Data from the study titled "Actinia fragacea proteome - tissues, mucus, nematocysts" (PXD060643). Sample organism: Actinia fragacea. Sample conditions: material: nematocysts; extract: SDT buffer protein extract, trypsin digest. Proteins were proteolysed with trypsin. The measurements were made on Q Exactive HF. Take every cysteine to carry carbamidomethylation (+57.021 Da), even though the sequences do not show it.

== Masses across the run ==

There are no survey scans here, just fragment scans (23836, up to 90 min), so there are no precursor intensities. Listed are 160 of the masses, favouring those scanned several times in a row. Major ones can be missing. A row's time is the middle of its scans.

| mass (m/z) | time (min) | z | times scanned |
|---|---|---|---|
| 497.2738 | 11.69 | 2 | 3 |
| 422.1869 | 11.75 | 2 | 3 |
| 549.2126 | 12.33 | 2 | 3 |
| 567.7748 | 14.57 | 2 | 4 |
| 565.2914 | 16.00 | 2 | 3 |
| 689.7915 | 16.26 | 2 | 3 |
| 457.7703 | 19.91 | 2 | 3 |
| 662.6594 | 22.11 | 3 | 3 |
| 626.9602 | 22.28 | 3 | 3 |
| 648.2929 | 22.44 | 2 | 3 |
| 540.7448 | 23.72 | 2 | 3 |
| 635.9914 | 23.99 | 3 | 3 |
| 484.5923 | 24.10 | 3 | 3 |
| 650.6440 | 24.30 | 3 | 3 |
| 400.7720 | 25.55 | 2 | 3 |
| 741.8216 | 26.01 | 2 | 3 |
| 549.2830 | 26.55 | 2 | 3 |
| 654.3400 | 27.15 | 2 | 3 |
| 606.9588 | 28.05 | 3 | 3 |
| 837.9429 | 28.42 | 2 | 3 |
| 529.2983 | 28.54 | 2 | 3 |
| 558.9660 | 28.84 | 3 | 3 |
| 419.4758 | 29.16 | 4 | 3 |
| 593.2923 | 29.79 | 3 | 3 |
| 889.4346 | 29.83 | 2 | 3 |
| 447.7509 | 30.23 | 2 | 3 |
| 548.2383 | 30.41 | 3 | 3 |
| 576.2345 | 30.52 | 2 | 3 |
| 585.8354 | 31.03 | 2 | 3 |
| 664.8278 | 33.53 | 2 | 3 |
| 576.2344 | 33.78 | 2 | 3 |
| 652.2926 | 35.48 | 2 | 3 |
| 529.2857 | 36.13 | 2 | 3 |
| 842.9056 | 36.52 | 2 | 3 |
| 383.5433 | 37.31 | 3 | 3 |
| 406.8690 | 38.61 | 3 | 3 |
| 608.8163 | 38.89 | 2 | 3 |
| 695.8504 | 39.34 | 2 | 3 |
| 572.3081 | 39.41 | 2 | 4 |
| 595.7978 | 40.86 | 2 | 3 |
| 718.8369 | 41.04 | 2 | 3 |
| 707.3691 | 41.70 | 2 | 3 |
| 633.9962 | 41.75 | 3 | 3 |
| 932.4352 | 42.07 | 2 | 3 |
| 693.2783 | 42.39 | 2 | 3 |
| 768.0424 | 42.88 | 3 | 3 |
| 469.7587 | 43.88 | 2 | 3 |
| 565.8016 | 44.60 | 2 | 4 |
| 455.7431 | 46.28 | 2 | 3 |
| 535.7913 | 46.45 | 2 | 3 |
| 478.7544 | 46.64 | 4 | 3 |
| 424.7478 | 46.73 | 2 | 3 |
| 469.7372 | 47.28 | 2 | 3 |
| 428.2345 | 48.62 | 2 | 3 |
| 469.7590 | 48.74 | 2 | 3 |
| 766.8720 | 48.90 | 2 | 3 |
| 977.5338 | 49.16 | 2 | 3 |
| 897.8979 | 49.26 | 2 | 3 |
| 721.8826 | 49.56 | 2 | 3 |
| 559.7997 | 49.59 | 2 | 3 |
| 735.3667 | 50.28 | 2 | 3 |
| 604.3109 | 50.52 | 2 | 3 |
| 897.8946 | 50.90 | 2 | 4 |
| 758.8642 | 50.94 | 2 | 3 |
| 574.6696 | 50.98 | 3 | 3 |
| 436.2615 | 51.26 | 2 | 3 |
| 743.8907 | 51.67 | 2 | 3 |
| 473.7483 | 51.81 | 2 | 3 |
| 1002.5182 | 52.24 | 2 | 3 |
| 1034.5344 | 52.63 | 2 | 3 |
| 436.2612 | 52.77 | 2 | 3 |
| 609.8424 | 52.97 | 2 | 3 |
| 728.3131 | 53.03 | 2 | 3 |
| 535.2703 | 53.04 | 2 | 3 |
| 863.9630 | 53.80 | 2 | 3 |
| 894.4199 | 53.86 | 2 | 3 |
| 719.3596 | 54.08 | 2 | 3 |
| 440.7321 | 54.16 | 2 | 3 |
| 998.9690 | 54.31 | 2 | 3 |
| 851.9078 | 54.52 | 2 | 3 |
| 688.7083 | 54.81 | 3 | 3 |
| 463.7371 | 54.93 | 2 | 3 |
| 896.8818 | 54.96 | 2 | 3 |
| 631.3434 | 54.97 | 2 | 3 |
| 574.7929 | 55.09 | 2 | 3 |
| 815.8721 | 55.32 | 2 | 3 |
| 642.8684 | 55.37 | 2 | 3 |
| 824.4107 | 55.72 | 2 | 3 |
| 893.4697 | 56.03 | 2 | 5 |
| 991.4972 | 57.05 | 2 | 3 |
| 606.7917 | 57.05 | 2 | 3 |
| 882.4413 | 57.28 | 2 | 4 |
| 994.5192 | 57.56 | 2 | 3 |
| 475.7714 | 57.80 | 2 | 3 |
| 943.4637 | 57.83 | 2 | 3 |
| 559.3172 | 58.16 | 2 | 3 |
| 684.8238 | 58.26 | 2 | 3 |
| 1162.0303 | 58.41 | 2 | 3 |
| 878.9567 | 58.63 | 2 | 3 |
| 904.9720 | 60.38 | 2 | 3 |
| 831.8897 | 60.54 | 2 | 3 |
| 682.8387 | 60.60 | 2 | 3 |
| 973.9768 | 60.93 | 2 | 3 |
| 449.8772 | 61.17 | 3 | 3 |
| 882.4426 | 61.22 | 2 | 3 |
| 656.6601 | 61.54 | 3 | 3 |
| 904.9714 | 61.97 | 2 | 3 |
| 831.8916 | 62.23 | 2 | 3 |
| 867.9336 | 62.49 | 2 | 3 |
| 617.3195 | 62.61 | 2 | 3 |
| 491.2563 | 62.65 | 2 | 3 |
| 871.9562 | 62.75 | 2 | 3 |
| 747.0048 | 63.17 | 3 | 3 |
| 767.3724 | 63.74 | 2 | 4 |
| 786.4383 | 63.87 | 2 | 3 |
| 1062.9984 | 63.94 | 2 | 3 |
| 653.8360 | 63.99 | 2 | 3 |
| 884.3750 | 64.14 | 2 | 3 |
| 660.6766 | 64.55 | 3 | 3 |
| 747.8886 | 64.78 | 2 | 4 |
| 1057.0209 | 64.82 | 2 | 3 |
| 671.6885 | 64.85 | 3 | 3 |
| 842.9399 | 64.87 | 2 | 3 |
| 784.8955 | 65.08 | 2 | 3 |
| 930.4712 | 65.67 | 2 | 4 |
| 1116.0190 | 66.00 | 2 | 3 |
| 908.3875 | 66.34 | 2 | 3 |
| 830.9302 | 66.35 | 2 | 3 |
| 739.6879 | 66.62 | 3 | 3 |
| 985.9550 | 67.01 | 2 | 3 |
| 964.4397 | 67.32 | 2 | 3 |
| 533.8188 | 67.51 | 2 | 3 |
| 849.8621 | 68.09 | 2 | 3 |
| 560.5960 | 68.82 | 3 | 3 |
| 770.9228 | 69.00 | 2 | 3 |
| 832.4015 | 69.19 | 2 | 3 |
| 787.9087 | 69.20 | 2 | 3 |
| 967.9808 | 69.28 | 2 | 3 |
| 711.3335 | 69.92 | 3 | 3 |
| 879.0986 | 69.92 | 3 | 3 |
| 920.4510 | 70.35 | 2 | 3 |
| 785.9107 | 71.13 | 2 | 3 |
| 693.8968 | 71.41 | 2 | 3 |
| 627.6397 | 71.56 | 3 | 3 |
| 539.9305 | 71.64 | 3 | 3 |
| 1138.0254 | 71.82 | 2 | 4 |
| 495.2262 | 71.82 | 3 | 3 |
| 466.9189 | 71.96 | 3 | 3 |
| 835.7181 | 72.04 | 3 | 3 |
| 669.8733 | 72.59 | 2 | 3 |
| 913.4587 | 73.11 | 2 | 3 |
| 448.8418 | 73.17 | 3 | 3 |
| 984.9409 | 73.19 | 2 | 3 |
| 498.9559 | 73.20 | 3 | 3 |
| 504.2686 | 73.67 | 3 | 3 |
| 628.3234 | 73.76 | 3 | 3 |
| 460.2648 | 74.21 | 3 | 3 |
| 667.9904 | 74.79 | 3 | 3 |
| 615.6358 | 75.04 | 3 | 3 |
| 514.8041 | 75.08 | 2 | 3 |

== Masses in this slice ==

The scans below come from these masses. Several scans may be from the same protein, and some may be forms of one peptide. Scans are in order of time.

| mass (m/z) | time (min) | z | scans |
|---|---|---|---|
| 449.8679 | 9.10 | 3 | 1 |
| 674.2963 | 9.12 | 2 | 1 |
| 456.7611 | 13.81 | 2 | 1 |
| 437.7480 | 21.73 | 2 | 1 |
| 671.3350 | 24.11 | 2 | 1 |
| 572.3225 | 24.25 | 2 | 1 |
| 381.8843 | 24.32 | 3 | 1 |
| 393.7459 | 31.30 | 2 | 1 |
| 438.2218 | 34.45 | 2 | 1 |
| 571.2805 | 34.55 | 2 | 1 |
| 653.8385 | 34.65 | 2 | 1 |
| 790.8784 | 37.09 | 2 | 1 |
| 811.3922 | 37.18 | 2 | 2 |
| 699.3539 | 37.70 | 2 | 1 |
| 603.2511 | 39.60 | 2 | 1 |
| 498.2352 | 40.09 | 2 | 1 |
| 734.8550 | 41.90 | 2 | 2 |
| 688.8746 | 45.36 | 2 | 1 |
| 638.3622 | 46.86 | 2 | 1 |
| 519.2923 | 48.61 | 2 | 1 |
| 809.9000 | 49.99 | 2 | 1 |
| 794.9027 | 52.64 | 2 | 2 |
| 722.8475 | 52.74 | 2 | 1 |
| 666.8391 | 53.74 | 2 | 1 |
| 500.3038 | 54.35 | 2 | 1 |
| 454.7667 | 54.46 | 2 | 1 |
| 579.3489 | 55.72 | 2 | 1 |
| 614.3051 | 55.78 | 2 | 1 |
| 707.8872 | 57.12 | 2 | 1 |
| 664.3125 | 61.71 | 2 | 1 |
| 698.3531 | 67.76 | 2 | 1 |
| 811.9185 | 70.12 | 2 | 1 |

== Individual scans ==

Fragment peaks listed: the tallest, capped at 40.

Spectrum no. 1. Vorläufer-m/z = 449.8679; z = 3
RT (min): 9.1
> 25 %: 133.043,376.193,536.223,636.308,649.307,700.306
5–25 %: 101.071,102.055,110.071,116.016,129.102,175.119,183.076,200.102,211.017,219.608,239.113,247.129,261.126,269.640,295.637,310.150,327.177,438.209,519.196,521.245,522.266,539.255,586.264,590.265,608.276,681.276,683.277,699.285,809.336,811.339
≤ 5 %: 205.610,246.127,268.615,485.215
Sequences that fit: {"HTAQTCICSNR": "almost certain, 99%"}
Protein: Succinate-semialdehyde dehydrogenase (LOC116301406, A0A6P8IHX6, Actinia tenebrosa)
What each peak is: 101.071 is imm Q, 110.071 is imm H, 133.043 is imm C(cam), 175.119 is y1+, 200.102 is internal-AQ, 219.608 is b4++, 239.113 is b2+, 261.126 is b5-H2O++, 268.615 is y4++, 310.150 is b3+, 376.193 is y3+, 438.209 is b4+, 519.196 is y4-NH3+, 521.245 is b5-H2O+, 536.223 is y4+, 539.255 is b5+, 649.307 is y5+, 681.276 is b6-H2O+, 699.285 is b6+, 809.336 is y6+

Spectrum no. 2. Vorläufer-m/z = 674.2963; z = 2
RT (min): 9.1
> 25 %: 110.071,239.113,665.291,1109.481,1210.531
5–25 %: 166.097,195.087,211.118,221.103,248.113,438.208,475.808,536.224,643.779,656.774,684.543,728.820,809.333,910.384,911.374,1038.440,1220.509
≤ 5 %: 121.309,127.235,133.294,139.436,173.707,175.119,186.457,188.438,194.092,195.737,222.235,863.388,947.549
The same neutral mass as scan 1, at another charge and at about the same time. The peaks in common include scan 1's b2+, b4+, y1+, y4+ and y6+.
Sequences that fit: {"HTAQTCICSNR": "almost certain, 99%"}
Protein: Succinate-semialdehyde dehydrogenase (LOC116301406, A0A6P8IHX6, Actinia tenebrosa)
What each peak is: 110.071 is imm H, 175.119 is y1+, 211.118 is a2+, 221.103 is b2-H2O+, 239.113 is b2+, 438.208 is b4+, 536.224 is y4+, 665.291 is parent-H2O++, 809.333 is y6+, 910.384 is y7+, 1038.440 is y8+, 1109.481 is y9+, 1210.531 is y10+

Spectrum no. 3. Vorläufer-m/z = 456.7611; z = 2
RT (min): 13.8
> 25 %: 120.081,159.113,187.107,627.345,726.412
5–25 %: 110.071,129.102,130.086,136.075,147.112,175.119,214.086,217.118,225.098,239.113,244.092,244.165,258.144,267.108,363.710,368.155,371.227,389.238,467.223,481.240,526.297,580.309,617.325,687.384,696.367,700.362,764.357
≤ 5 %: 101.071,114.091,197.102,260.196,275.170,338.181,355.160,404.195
Sequences that fit: not identified

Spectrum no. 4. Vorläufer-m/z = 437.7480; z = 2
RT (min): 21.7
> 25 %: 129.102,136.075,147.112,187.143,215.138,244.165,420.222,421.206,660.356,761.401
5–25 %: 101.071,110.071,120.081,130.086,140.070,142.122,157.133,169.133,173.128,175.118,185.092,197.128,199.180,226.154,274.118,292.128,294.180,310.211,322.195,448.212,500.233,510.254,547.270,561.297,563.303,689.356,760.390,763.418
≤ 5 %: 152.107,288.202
Sequences that fit: {"ITLTSDPK": "almost certain, 99%"}
Protein: Ubiquitin-fold modifier 1 (LOC116296075, A0A6P8HU23, Actinia tenebrosa)
What each peak is: 129.102 is y1-H2O+, 130.086 is y1-NH3+, 147.112 is y1+, 187.143 is a2+, 197.128 is b2-H2O+, 215.138 is b2+, 226.154 is y2-H2O+, 244.165 is y2+, 310.211 is b3-H2O+, 547.270 is y5+, 660.356 is y6+, 761.401 is y7+

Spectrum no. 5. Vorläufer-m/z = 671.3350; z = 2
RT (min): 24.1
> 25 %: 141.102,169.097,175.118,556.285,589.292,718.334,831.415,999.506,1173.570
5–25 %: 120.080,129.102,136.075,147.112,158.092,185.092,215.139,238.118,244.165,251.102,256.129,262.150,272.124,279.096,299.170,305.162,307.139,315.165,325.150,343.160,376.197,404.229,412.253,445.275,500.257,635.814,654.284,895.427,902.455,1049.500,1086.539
Sequences that fit: {"APSSPAIEPTESR": "almost certain, 99%"}
Protein: Uncharacterized protein LOC116294100 (LOC116294100, A0A6P8HY04, Actinia tenebrosa)
What each peak is: 141.102 is a2+, 158.092 is y1-NH3+, 169.097 is b2+, 175.118 is y1+, 185.092 is internal-PS, 238.118 is b3-H2O+, 256.129 is b3+, 262.150 is y2+, 272.124 is internal-PSS, 315.165 is a4+, 325.150 is b4-H2O+, 343.160 is b4+, 500.257 is y9++, 589.292 is y5+, 635.814 is y12++, 718.334 is y6+, 831.415 is y7+, 902.455 is y8+, 999.506 is y9+, 1086.539 is y10+, 1173.570 is y11+

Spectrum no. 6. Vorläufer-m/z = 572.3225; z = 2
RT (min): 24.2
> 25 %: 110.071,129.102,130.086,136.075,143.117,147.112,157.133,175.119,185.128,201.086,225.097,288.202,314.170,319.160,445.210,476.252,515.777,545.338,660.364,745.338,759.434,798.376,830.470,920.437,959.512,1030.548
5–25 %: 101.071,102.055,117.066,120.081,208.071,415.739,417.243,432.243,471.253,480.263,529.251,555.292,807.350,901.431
Sequences that fit: {"LAEAVDKELR": "almost certain, 99%"}
Protein: Succinate-semialdehyde dehydrogenase (LOC116301406, A0A6P8IHX6, Actinia tenebrosa)
What each peak is: 102.055 is imm E, 157.133 is a2+, 175.119 is y1+, 185.128 is b2+, 201.086 is internal-AE, 288.202 is y2+, 314.170 is b3+, 415.739 is y7++, 417.243 is y3+, 471.253 is y8-H2O++, 480.263 is y8++, 515.777 is y9++, 545.338 is y4+, 660.364 is y5+, 759.434 is y6+, 830.470 is y7+, 959.512 is y8+, 1030.548 is y9+

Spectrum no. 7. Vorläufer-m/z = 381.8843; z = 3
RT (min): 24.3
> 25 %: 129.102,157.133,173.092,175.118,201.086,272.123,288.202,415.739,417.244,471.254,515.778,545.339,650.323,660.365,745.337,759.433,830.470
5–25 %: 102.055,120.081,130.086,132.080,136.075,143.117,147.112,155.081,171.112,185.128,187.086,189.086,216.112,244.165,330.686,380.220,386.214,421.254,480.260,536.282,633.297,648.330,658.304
The same neutral mass as scan 6, in a different charge state and at about the same time. The peaks in common include scan 6's y3+, y4+, y5+, y6+, y7+, y7++, y8++ and y9++.
Sequences that fit: {"LAEAVDKELR": "almost certain, 99%"}
Protein: Succinate-semialdehyde dehydrogenase (LOC116301406, A0A6P8IHX6, Actinia tenebrosa)
What each peak is: 102.055 is imm E, 143.117 is internal-AV-CO, 157.133 is a2+, 171.112 is internal-AV, 173.092 is internal-AE-CO, 175.118 is y1+, 185.128 is b2+, 201.086 is internal-AE, 272.123 is internal-AEA, 288.202 is y2+, 330.686 is y5++, 380.220 is y6++, 415.739 is y7++, 417.244 is y3+, 471.254 is y8-H2O++, 480.260 is y8++, 515.778 is y9++, 545.339 is y4+, 660.365 is y5+, 759.433 is y6+, 830.470 is y7+

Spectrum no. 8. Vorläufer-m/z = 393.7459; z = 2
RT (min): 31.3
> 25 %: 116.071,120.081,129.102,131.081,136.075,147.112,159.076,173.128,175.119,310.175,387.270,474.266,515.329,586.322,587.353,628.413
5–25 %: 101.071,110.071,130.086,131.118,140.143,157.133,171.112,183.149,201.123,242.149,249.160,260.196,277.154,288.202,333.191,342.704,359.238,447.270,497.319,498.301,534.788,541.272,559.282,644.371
Sequences that fit: {"SALQVLR": "almost certain, 99%"}
Protein: UDP-glucose:glycoprotein glucosyltransferase 1-like (LOC116286819, A0A6P8H9U8, Actinia tenebrosa)
What each peak is: 101.071 is imm Q, 131.081 is a2+, 159.076 is b2+, 175.119 is y1+, 288.202 is y2+, 387.270 is y3+, 497.319 is y4-H2O+, 498.301 is y4-NH3+, 515.329 is y4+, 628.413 is y5+

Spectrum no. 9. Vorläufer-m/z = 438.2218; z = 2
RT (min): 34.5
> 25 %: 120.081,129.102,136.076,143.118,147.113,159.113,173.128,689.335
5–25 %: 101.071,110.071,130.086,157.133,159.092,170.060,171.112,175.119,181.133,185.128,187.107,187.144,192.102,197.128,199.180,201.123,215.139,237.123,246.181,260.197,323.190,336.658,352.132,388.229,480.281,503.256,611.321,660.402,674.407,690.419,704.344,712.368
Sequences that fit: {"YTMGYLK": "almost certain, 99%"}
Protein: Uncharacterized protein LOC116294100 (LOC116294100, A0A6P8HY04, Actinia tenebrosa)
What each peak is: 129.102 is y1-H2O+, 130.086 is y1-NH3+, 136.076 is imm Y, 147.113 is y1+, 237.123 is a2+, 260.197 is y2+, 352.132 is internal-MGY, 480.281 is y4+, 611.321 is y5+, 712.368 is y6+

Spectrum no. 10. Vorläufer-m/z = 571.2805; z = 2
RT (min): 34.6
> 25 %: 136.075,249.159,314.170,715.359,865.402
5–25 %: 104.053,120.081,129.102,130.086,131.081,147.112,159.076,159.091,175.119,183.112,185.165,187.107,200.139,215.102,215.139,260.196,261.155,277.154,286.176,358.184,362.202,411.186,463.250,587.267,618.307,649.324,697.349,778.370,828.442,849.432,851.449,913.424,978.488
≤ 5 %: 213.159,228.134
Sequences that fit: {"YLSEWTTNK": "almost certain, 99%"}
Protein: Apoptosis-inducing factor 1, mitochondrial-like (LOC116299883, A0A6P8I7A9, Actinia tenebrosa)
What each peak is: 129.102 is y1-H2O+, 130.086 is y1-NH3+, 136.075 is imm Y, 147.112 is y1+, 159.091 is imm W, 249.159 is a2+, 261.155 is y2+, 277.154 is b2+, 362.202 is y3+, 463.250 is y4+, 649.324 is y5+, 778.370 is y6+, 865.402 is y7+, 978.488 is y8+

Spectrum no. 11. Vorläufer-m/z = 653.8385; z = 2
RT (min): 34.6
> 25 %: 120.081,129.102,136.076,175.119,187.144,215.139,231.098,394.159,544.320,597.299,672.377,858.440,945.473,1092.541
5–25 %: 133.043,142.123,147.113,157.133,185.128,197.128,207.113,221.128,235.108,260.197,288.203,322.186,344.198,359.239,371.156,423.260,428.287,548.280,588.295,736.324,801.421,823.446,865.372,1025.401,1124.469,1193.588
Sequences that fit: {"ITFSGEQGQAIR": "almost certain, 99%"}
Protein: E3 ubiquitin-protein ligase UBR4-like isoform X1 (LOC116298689, A0A6P8IBW8, Actinia tenebrosa)
What each peak is: 120.081 is imm F, 157.133 is internal-AI-CO, 175.119 is y1+, 185.128 is internal-AI, 187.144 is a2+, 197.128 is b2-H2O+, 207.113 is internal-FS-CO, 215.139 is b2+, 235.108 is internal-FS, 288.203 is y2+, 344.198 is b3-H2O+, 359.239 is y3+, 544.320 is y5+, 588.295 is y11-H2O++, 597.299 is y11++, 672.377 is y6+, 801.421 is y7+, 858.440 is y8+, 945.473 is y9+, 1092.541 is y10+, 1193.588 is y11+

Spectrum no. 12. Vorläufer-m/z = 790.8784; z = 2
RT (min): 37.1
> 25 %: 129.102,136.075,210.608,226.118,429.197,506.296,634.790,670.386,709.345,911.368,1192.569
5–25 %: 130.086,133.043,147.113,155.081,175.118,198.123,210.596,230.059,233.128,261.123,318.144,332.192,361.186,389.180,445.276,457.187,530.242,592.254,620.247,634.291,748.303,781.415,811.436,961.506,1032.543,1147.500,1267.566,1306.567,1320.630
Sequences that fit: {"YPGACAYQPQLGQK": "almost certain, 99%"}
Protein: Uncharacterized protein LOC116298431 (LOC116298431, A0A6P8I4F8, Actinia tenebrosa)
What each peak is: 129.102 is y1-H2O+, 130.086 is y1-NH3+, 133.043 is imm C(cam), 136.075 is imm Y, 147.113 is y1+, 155.081 is internal-PG, 198.123 is internal-QP-CO, 226.118 is internal-QP, 233.128 is a2+, 261.123 is b2+, 318.144 is b3+, 332.192 is y3+, 361.186 is a4+, 389.180 is b4+, 445.276 is y4+, 457.187 is internal-PGACA, 592.254 is a6+, 620.247 is b6+, 670.386 is y6+, 709.345 is y13++, 781.415 is y7-NH3+, 911.368 is b8+, 961.506 is y8+, 1032.543 is y9+, 1192.569 is y10+, 1320.630 is y12+

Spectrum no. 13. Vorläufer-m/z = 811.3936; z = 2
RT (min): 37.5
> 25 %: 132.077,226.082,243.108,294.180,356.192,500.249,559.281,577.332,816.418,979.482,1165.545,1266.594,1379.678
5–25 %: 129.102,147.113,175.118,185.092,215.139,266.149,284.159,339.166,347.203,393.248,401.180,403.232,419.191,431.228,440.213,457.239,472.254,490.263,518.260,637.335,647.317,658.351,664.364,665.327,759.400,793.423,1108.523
Sequences that fit: {"NQLTGEYGTVPDTAR": "almost certain, 99%"}
Protein: Aconitate hydratase, mitochondrial (LOC116305965, A0A6P8IWQ4, Actinia tenebrosa)
What each peak is: 175.118 is y1+, 215.139 is internal-LT, 226.082 is b2-NH3+, 243.108 is b2+, 339.166 is b3-NH3+, 347.203 is y3+, 356.192 is b3+, 440.213 is b4-NH3+, 457.239 is b4+, 559.281 is y5+, 658.351 is y6+, 759.400 is y7+, 816.418 is y8+, 979.482 is y9+, 1108.523 is y10+, 1165.545 is y11+, 1266.594 is y12+, 1379.678 is y13+

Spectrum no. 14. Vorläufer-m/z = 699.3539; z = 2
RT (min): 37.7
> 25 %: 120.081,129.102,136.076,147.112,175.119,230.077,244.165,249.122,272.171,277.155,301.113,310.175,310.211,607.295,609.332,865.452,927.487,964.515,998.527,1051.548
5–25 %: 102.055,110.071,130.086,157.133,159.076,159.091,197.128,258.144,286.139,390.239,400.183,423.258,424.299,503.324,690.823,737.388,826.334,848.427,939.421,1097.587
Sequences that fit: {"NDAVAPAELNEVR": "highly likely, 90%"}
Protein: 1-phosphatidylinositol 4-kinase (LOC116299722, A0A6P8IAR4, Actinia tenebrosa)
What each peak is: 102.055 is imm E, 175.119 is y1+, 230.077 is b2+, 286.139 is internal-DAV, 301.113 is b3+, 400.183 is b4+, 927.487 is y8+, 998.527 is y9+, 1097.587 is y10+

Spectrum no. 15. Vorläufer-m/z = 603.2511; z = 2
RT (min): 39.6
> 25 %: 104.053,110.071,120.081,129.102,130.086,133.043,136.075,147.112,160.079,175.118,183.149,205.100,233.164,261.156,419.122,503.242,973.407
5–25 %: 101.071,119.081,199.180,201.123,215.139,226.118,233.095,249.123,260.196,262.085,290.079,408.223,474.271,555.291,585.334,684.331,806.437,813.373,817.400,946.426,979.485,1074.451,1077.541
Sequences that fit: {"MTCEEFFNK": "almost certain, 99%"}
Protein: Amine oxidase (LOC116296481, A0A6P8HYH7, Actinia tenebrosa)
What each peak is: 104.053 is imm M, 120.081 is imm F, 129.102 is y1-H2O+, 130.086 is y1-NH3+, 133.043 is imm C(cam), 147.112 is y1+, 205.100 is a2+, 233.095 is b2+, 261.156 is y2+, 408.223 is y3+, 419.122 is internal-CEE, 555.291 is y4+, 684.331 is y5+, 813.373 is y6+, 973.407 is y7+, 1074.451 is y8+

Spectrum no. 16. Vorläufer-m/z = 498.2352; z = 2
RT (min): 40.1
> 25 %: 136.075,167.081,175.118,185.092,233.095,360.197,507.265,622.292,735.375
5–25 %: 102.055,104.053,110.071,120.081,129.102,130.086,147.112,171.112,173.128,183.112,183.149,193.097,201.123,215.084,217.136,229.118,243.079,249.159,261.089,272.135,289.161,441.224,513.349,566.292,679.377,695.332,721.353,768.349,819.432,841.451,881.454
Sequences that fit: {"EMIDFANR": "almost certain, 99%"}
Protein: Glycerol-3-phosphate dehydrogenase [NAD(+)] (LOC116306002, A0A6P8IWV4, Actinia tenebrosa)
What each peak is: 102.055 is a1+, 104.053 is imm M, 120.081 is imm F, 175.118 is y1+, 201.123 is internal-ID-CO, 229.118 is internal-ID, 233.095 is a2+, 243.079 is b2-H2O+, 261.089 is b2+, 272.135 is y2-NH3+, 289.161 is y2+, 360.197 is y3+, 507.265 is y4+, 622.292 is y5+, 735.375 is y6+

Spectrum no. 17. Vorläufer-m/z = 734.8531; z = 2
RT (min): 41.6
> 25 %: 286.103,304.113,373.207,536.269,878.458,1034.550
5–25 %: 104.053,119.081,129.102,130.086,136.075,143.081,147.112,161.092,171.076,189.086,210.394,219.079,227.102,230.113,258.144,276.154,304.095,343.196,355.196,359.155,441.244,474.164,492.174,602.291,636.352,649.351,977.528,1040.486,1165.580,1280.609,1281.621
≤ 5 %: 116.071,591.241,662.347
Sequences that fit: {"TSDMGVTQIYPEK": "almost certain, 99%"}
Protein: Apoptosis-inducing factor 1, mitochondrial-like (LOC116299883, A0A6P8I7A9, Actinia tenebrosa)
What each peak is: 104.053 is imm M, 129.102 is y1-H2O+, 130.086 is y1-NH3+, 136.075 is imm Y, 147.112 is y1+, 161.092 is a2+, 171.076 is b2-H2O+, 189.086 is b2+, 227.102 is internal-PE, 230.113 is internal-TQ, 258.144 is y2-H2O+, 276.154 is y2+, 286.103 is b3-H2O+, 304.095 is internal-DMG, 304.113 is b3+, 343.196 is internal-TQI, 355.196 is y3-H2O+, 373.207 is y3+, 474.164 is b5-H2O+, 492.174 is b5+, 536.269 is y4+, 591.241 is b6+, 649.351 is y5+, 878.458 is y7+, 977.528 is y8+, 1034.550 is y9+, 1165.580 is y10+, 1280.609 is y11+, 1281.621 is y11+ isotope

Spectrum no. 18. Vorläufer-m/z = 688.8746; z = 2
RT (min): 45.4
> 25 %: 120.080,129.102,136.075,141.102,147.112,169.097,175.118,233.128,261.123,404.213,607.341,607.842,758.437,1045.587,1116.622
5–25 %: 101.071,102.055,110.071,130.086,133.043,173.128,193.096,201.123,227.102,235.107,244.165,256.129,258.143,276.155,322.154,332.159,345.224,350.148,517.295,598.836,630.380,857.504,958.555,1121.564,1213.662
Sequences that fit: {"YPASTVQILGAEK": "almost certain, 99%"}
Protein: Nucleolar protein 56 (LOC116298072, A0A6P8IAM0, Actinia tenebrosa)
What each peak is: 101.071 is imm Q, 102.055 is imm E, 129.102 is y1-H2O+, 130.086 is y1-NH3+, 136.075 is imm Y, 141.102 is internal-PA-CO, 147.112 is y1+, 169.097 is internal-PA, 173.128 is internal-TV-CO, 201.123 is internal-TV, 233.128 is a2+, 256.129 is internal-PAS, 258.143 is y2-H2O+, 261.123 is b2+, 276.155 is y2+, 332.159 is b3+, 404.213 is y4+, 517.295 is y5+, 607.341 is y12++, 607.842 is y12++ isotope, 630.380 is y6+, 758.437 is y7+, 857.504 is y8+, 958.555 is y9+, 1045.587 is y10+, 1116.622 is y11+

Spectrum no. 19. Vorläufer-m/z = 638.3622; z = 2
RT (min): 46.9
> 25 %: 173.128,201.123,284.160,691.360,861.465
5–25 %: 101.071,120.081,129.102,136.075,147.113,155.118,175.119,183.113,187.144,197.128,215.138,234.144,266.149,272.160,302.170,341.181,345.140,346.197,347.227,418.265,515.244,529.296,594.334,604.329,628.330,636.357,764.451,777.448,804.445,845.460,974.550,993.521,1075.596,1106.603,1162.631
Sequences that fit: {"LSTLGISGEALSK": "almost certain, 99%"}
Protein: UDP-glucose:glycoprotein glucosyltransferase 1-like (LOC116286819, A0A6P8H9U8, Actinia tenebrosa)
What each peak is: 129.102 is y1-H2O+, 147.113 is y1+, 173.128 is a2+, 183.113 is b2-H2O+, 187.144 is internal-TL-CO, 197.128 is internal-TL-H2O, 201.123 is b2+, 215.138 is internal-TL, 234.144 is y2+, 272.160 is internal-TLG, 284.160 is b3-H2O+, 302.170 is b3+, 345.140 is internal-SGEA, 347.227 is y3+, 418.265 is y4+, 529.296 is y5-H2O+, 604.329 is y6+, 691.360 is y7+, 804.445 is y8+, 861.465 is y9+, 974.550 is y10+, 1075.596 is y11+, 1162.631 is y12+

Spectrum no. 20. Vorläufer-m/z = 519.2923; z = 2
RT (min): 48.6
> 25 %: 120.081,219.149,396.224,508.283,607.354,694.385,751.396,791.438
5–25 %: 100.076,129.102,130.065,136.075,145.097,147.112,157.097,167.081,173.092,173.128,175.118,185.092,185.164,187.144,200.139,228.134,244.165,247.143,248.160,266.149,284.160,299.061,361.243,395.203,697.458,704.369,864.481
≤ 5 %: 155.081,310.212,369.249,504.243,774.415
Sequences that fit: {"FVPSVIGYR": "almost certain, 99%"}
Protein: Uncharacterized protein LOC116295159 (LOC116295159, A0A6P8HTM5, Actinia tenebrosa)
What each peak is: 120.081 is imm F, 136.075 is imm Y, 157.097 is internal-PS-CO, 167.081 is internal-PS-H2O, 175.118 is y1+, 185.092 is internal-PS, 219.149 is a2+, 247.143 is b2+, 266.149 is internal-VPS-H2O, 284.160 is internal-VPS, 395.203 is y3+, 396.224 is y7++, 508.283 is y4+, 607.354 is y5+, 694.385 is y6+, 774.415 is y7-NH3+, 791.438 is y7+

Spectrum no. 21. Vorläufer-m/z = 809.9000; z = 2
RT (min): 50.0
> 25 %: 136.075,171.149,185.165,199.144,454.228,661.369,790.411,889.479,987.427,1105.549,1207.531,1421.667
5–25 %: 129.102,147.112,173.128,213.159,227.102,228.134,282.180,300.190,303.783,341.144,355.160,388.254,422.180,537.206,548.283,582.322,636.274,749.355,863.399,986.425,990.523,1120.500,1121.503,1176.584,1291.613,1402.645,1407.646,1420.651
Sequences that fit: {"VVEDADTVELCGALK": "almost certain, 99%"}
Protein: Glycerol-3-phosphate dehydrogenase [NAD(+)] (LOC116306002, A0A6P8IWV4, Actinia tenebrosa)
What each peak is: 129.102 is y1-H2O+, 147.112 is y1+, 171.149 is a2+, 199.144 is b2+, 300.190 is a3+, 388.254 is y4+, 548.283 is y5+, 661.369 is y6+, 790.411 is y7+, 889.479 is y8+, 990.523 is y9+, 1105.549 is y10+, 1176.584 is y11+, 1291.613 is y12+, 1402.645 is y13-H2O+, 1420.651 is y13+
Probably co-isolated: LVSLSEQNLVDCSR (2+), giving 213.159 is b2+, 422.180 is y3+, 537.206 is y4+, 636.274 is y5+, 749.355 is y6+, 863.399 is y7+, 1120.500 is y9+, 1207.531 is y10+, 1407.646 is y12+

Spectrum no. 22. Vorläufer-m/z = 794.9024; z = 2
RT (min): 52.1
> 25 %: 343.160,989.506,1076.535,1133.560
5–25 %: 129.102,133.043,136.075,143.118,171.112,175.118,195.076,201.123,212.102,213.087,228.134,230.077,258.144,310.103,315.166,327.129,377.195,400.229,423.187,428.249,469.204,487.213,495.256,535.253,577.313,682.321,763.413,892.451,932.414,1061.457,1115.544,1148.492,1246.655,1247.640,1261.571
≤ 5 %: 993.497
Sequences that fit: {"IGGDLGSPESVTVAMR": "almost certain, 99%"}
Protein: Ubiquitin carboxyl-terminal hydrolase (LOC116289644, A0A6P8HA51, Actinia tenebrosa)
What each peak is: 143.118 is a2+, 171.112 is b2+, 175.118 is y1+, 201.123 is internal-VT, 228.134 is b3+, 230.077 is internal-GGD, 258.144 is internal-LGS, 315.166 is a4+, 343.160 is b4+, 377.195 is y3+, 495.256 is y9++, 577.313 is y5+, 763.413 is y7+, 892.451 is y8+, 989.506 is y9+, 1076.535 is y10+, 1115.544 is y11-H2O+, 1133.560 is y11+, 1246.655 is y12+

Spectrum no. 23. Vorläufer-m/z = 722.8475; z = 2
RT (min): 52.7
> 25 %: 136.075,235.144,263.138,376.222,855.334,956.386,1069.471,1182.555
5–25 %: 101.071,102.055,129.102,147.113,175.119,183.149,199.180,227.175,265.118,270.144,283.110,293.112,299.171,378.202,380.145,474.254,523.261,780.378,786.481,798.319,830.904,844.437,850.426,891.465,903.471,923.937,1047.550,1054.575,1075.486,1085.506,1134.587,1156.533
Sequences that fit: {"YVLITGCDSGFGR": "almost certain, 99%"}
Protein: Dehydrogenase/reductase SDR family member 9-like (LOC116303044, A0A6P8IPQ8, Actinia tenebrosa)
What each peak is: 136.075 is imm Y, 175.119 is y1+, 199.180 is internal-LI-CO, 227.175 is internal-LI, 235.144 is a2+, 263.138 is b2+, 376.222 is b3+, 523.261 is y5+, 798.319 is y7+, 855.334 is y8+, 956.386 is y9+, 1069.471 is y10+, 1182.555 is y11+

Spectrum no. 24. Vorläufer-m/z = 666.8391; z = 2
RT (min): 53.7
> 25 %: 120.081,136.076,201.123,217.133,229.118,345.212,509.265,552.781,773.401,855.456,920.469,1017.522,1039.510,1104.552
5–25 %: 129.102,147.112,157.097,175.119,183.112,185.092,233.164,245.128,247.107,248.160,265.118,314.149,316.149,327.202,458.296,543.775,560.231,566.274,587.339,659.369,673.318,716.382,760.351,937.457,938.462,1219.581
Sequences that fit: unknown

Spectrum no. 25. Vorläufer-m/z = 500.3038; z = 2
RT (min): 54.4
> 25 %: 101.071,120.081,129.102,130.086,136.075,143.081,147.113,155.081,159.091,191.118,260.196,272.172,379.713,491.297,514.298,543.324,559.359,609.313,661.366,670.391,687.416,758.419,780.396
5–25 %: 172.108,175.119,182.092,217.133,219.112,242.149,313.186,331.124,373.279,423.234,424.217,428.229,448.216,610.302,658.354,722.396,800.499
Sequences that fit: {"QAIQWIIK": "almost certain, 99%"}
Protein: UDP-glucose:glycoprotein glucosyltransferase 1-like (LOC116286819, A0A6P8H9U8, Actinia tenebrosa)
What each peak is: 101.071 is a1+, 129.102 is y1-H2O+, 130.086 is y1-NH3+, 147.113 is y1+, 159.091 is imm W, 172.108 is a2+, 182.092 is b2-H2O+, 242.149 is internal-IQ, 260.196 is y2+, 313.186 is b3+, 373.279 is y3+, 423.234 is b4-H2O+, 424.217 is b4-NH3+, 428.229 is internal-IQW, 491.297 is parent-H2O++, 559.359 is y4+, 609.313 is b5-H2O+, 670.391 is y5-NH3+, 687.416 is y5+, 722.396 is b6-H2O+, 800.499 is y6+

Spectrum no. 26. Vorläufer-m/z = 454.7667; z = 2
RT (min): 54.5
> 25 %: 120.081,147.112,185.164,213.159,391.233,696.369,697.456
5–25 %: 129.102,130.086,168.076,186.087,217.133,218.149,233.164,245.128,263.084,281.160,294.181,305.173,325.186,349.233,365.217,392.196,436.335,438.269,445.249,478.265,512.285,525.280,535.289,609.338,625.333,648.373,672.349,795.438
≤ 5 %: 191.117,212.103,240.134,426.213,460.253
Sequences that fit: {"LVAFSPFK": "almost certain, 99%"}
Protein: Nucleolar protein 56 (LOC116298072, A0A6P8IAM0, Actinia tenebrosa)
What each peak is: 120.081 is imm F, 129.102 is y1-H2O+, 130.086 is y1-NH3+, 147.112 is y1+, 185.164 is a2+, 213.159 is b2+, 217.133 is internal-PF-CO, 245.128 is internal-PF, 294.181 is y2+, 391.233 is y3+, 460.253 is y4-H2O+, 478.265 is y4+, 625.333 is y5+, 696.369 is y6+, 795.438 is y7+

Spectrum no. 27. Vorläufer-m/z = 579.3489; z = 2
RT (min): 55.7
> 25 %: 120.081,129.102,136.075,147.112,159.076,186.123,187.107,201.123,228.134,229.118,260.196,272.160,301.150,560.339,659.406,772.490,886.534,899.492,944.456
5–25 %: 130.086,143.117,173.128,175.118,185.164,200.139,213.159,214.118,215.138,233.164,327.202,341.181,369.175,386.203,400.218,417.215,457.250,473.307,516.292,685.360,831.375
Sequences that fit: {"TGLNLVSNVIK": "almost certain, 99%"}
Protein: Glycerol-3-phosphate dehydrogenase [NAD(+)] (LOC116306002, A0A6P8IWV4, Actinia tenebrosa)
What each peak is: 129.102 is y1-H2O+, 130.086 is y1-NH3+, 147.112 is y1+, 159.076 is b2+, 185.164 is internal-LV-CO, 186.123 is internal-NV-CO, 187.107 is internal-VS, 200.139 is internal-LN-CO, 213.159 is internal-LV, 214.118 is internal-NV, 228.134 is internal-LN, 260.196 is y2+, 272.160 is b3+, 301.150 is internal-VSN, 327.202 is internal-NLV, 369.175 is b4-NH3+, 386.203 is b4+, 400.218 is internal-VSNV, 473.307 is y4+, 560.339 is y5+, 659.406 is y6+, 772.490 is y7+, 886.534 is y8+

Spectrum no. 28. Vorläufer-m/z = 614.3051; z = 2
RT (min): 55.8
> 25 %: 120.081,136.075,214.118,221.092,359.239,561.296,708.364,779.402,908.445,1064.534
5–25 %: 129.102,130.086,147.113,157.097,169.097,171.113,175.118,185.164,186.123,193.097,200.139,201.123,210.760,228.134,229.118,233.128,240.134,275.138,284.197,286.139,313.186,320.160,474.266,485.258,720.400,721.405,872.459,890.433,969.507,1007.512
Sequences that fit: {"YGVEAFSDALR": "almost certain, 99%"}
Protein: Dehydrogenase/reductase SDR family member 9-like (LOC116303044, A0A6P8IPQ8, Actinia tenebrosa)
What each peak is: 120.081 is imm F, 129.102 is internal-GV-CO, 136.075 is imm Y, 157.097 is internal-GV, 175.118 is y1+, 193.097 is a2+, 201.123 is internal-VE-CO, 221.092 is b2+, 229.118 is internal-VE, 286.139 is internal-GVE, 320.160 is b3+, 359.239 is y3+, 474.266 is y4+, 561.296 is y5+, 708.364 is y6+, 779.402 is y7+, 890.433 is y8-H2O+, 908.445 is y8+, 1007.512 is y9+, 1064.534 is y10+

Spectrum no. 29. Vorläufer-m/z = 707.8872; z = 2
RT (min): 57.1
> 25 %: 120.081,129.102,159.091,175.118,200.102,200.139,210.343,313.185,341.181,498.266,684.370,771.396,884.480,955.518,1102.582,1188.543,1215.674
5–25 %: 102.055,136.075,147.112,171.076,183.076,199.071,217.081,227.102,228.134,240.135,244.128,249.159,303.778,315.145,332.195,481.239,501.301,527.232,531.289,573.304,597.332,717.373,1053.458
Sequences that fit: {"AQLFALSSVPPER": "almost certain, 99%"}
Protein: Ubiquitin carboxyl-terminal hydrolase (LOC116289644, A0A6P8HA51, Actinia tenebrosa)
What each peak is: 102.055 is imm E, 120.081 is imm F, 175.118 is y1+, 183.076 is b2-NH3+, 200.102 is b2+, 227.102 is internal-PE, 313.185 is b3+, 332.195 is internal-LFA, 481.239 is y4-NH3+, 498.266 is y4+, 531.289 is b5+, 597.332 is y5+, 684.370 is y6+, 771.396 is y7+, 884.480 is y8+, 955.518 is y9+, 1102.582 is y10+, 1215.674 is y11+

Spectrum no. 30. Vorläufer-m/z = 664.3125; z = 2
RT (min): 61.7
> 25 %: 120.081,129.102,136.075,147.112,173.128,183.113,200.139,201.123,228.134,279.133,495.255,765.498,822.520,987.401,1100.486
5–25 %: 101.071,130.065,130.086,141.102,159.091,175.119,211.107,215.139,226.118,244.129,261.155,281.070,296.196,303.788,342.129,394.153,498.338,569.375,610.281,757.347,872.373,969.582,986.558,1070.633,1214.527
Sequences that fit: {"INLDDFDSFNK": "almost certain, 99%"}
Protein: UDP-glucose:glycoprotein glucosyltransferase 1-like (LOC116286819, A0A6P8H9U8, Actinia tenebrosa)
What each peak is: 120.081 is imm F, 129.102 is y1-H2O+, 130.086 is y1-NH3+, 147.112 is y1+, 200.139 is a2+, 211.107 is b2-NH3+, 228.134 is b2+, 244.129 is y2-NH3+, 261.155 is y2+, 495.255 is y4+, 610.281 is y5+, 757.347 is y6+, 872.373 is y7+, 987.401 is y8+, 1100.486 is y9+, 1214.527 is y10+

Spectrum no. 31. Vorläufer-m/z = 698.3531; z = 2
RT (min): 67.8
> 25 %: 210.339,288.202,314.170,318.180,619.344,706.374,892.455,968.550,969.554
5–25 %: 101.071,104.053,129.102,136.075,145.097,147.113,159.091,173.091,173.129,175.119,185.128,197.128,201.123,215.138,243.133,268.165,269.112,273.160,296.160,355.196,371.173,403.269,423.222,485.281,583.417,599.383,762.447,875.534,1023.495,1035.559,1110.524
Sequences that fit: {"ATLSMWSPVFEK": "almost certain, 99%"}
Protein: BTB and MATH domain-containing protein 36-like (LOC116298300, A0A6P8IC80, Actinia tenebrosa)
What each peak is: 104.053 is imm M, 129.102 is y1-H2O+, 145.097 is a2+, 147.113 is y1+, 159.091 is imm W, 173.091 is b2+, 268.165 is b3-H2O+, 355.196 is b4-H2O+, 371.173 is internal-WSP, 423.222 is y3+, 619.344 is y5+, 706.374 is y6+, 892.455 is y7+, 1023.495 is y8+, 1110.524 is y9+

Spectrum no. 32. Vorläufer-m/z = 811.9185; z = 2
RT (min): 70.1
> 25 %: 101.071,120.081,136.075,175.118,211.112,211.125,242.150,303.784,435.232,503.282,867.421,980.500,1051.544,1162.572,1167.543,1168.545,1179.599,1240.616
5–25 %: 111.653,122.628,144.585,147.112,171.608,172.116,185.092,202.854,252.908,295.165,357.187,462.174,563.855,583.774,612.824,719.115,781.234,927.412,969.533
Sequences that fit: no reliable match

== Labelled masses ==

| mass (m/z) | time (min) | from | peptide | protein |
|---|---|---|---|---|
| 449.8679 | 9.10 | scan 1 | HTAQTCICSNR | Succinate-semialdehyde dehydrogenase (A0A6P8IHX6) |
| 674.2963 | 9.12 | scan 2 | HTAQTCICSNR | Succinate-semialdehyde dehydrogenase (A0A6P8IHX6) |
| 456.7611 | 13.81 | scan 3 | unlabelled | - |
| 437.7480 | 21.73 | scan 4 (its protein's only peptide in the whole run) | ITLTSDPK | Ubiquitin-fold modifier 1 (A0A6P8HU23) (rests on one peptide) |
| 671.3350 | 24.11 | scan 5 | APSSPAIEPTESR | Uncharacterized protein LOC116294100 (A0A6P8HY04) |
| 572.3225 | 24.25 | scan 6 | LAEAVDKELR | Succinate-semialdehyde dehydrogenase (A0A6P8IHX6) |
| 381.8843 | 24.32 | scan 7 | LAEAVDKELR | Succinate-semialdehyde dehydrogenase (A0A6P8IHX6) |
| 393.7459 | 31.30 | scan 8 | SALQVLR | UDP-glucose:glycoprotein glucosyltransferase 1-like (A0A6P8H9U8) |
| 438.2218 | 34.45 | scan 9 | YTMGYLK | Uncharacterized protein LOC116294100 (A0A6P8HY04) |
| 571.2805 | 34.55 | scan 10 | YLSEWTTNK | Apoptosis-inducing factor 1, mitochondrial-like (A0A6P8I7A9) |
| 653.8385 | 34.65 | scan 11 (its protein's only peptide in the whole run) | ITFSGEQGQAIR | E3 ubiquitin-protein ligase UBR4-like isoform X1 (A0A6P8IBW8) (rests on one peptide) |
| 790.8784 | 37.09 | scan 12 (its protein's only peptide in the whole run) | YPGACAYQPQLGQK | Uncharacterized protein LOC116298431 (A0A6P8I4F8) (rests on one peptide) |
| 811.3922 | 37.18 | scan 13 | NQLTGEYGTVPDTAR | Aconitate hydratase, mitochondrial (A0A6P8IWQ4) |
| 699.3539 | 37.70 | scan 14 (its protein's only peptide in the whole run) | NDAVAPAELNEVR | 1-phosphatidylinositol 4-kinase (A0A6P8IAR4) (rests on one peptide) |
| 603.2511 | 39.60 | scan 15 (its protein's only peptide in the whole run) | MTCEEFFNK | Amine oxidase (A0A6P8HYH7) (rests on one peptide) |
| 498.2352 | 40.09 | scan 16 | EMIDFANR | Glycerol-3-phosphate dehydrogenase [NAD(+)] (A0A6P8IWV4) |
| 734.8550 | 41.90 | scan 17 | TSDMGVTQIYPEK | Apoptosis-inducing factor 1, mitochondrial-like (A0A6P8I7A9) |
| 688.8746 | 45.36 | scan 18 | YPASTVQILGAEK | Nucleolar protein 56 (A0A6P8IAM0) |
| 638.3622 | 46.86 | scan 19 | LSTLGISGEALSK | UDP-glucose:glycoprotein glucosyltransferase 1-like (A0A6P8H9U8) |
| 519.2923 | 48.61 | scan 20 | FVPSVIGYR | Uncharacterized protein LOC116295159 (A0A6P8HTM5) |
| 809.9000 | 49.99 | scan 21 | VVEDADTVELCGALK | Glycerol-3-phosphate dehydrogenase [NAD(+)] (A0A6P8IWV4) |
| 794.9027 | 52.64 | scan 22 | IGGDLGSPESVTVAMR | Ubiquitin carboxyl-terminal hydrolase (A0A6P8HA51) |
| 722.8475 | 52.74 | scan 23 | YVLITGCDSGFGR | Dehydrogenase/reductase SDR family member 9-like (A0A6P8IPQ8) |
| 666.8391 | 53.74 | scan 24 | unlabelled | - |
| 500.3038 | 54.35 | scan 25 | QAIQWIIK | UDP-glucose:glycoprotein glucosyltransferase 1-like (A0A6P8H9U8) |
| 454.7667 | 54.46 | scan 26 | LVAFSPFK | Nucleolar protein 56 (A0A6P8IAM0) |
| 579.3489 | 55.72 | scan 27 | TGLNLVSNVIK | Glycerol-3-phosphate dehydrogenase [NAD(+)] (A0A6P8IWV4) |
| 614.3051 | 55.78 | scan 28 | YGVEAFSDALR | Dehydrogenase/reductase SDR family member 9-like (A0A6P8IPQ8) |
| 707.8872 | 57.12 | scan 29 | AQLFALSSVPPER | Ubiquitin carboxyl-terminal hydrolase (A0A6P8HA51) |
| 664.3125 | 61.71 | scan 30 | INLDDFDSFNK | UDP-glucose:glycoprotein glucosyltransferase 1-like (A0A6P8H9U8) |
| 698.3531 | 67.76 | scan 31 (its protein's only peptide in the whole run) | ATLSMWSPVFEK | BTB and MATH domain-containing protein 36-like (A0A6P8IC80) (rests on one peptide) |
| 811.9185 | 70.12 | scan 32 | unlabelled | - |

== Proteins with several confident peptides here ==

- Scans 1, 2, 6 and 7: 2 peptides of Succinate-semialdehyde dehydrogenase (LOC116301406, A0A6P8IHX6, Actinia tenebrosa). These scans cover residues 295-305 and 320-329 of its 497 residues.
- Scans 5 and 9: 2 peptides of Uncharacterized protein LOC116294100 (LOC116294100, A0A6P8HY04, Actinia tenebrosa). These scans cover residues 38-50 and 127-133 of its 201 residues.
- Scans 8, 19, 25 and 30: 4 peptides of UDP-glucose:glycoprotein glucosyltransferase 1-like (LOC116286819, A0A6P8H9U8, Actinia tenebrosa). These scans cover residues 322-328, 404-416, 547-554 and 698-708 of its 1546 residues.
- Scans 10 and 17: 2 peptides of Apoptosis-inducing factor 1, mitochondrial-like (LOC116299883, A0A6P8I7A9, Actinia tenebrosa). These scans cover residues 341-353 and 363-371 of its 634 residues.
- Scans 16, 21 and 27: 3 peptides of Glycerol-3-phosphate dehydrogenase [NAD(+)] (LOC116306002, A0A6P8IWV4, Actinia tenebrosa). These scans cover residues 172-182, 236-250 and 280-287 of its 391 residues.
- Scans 18 and 26: 2 peptides of Nucleolar protein 56 (LOC116298072, A0A6P8IAM0, Actinia tenebrosa). These scans cover residues 47-54 and 322-334 of its 526 residues.
- Scans 22 and 29: 2 peptides of Ubiquitin carboxyl-terminal hydrolase (LOC116289644, A0A6P8HA51, Actinia tenebrosa). These scans cover residues 31-43 and 142-157 of its 500 residues.
- Scans 23 and 28: 2 peptides of Dehydrogenase/reductase SDR family member 9-like (LOC116303044, A0A6P8IPQ8, Actinia tenebrosa). These scans cover residues 46-58 and 197-207 of its 325 residues.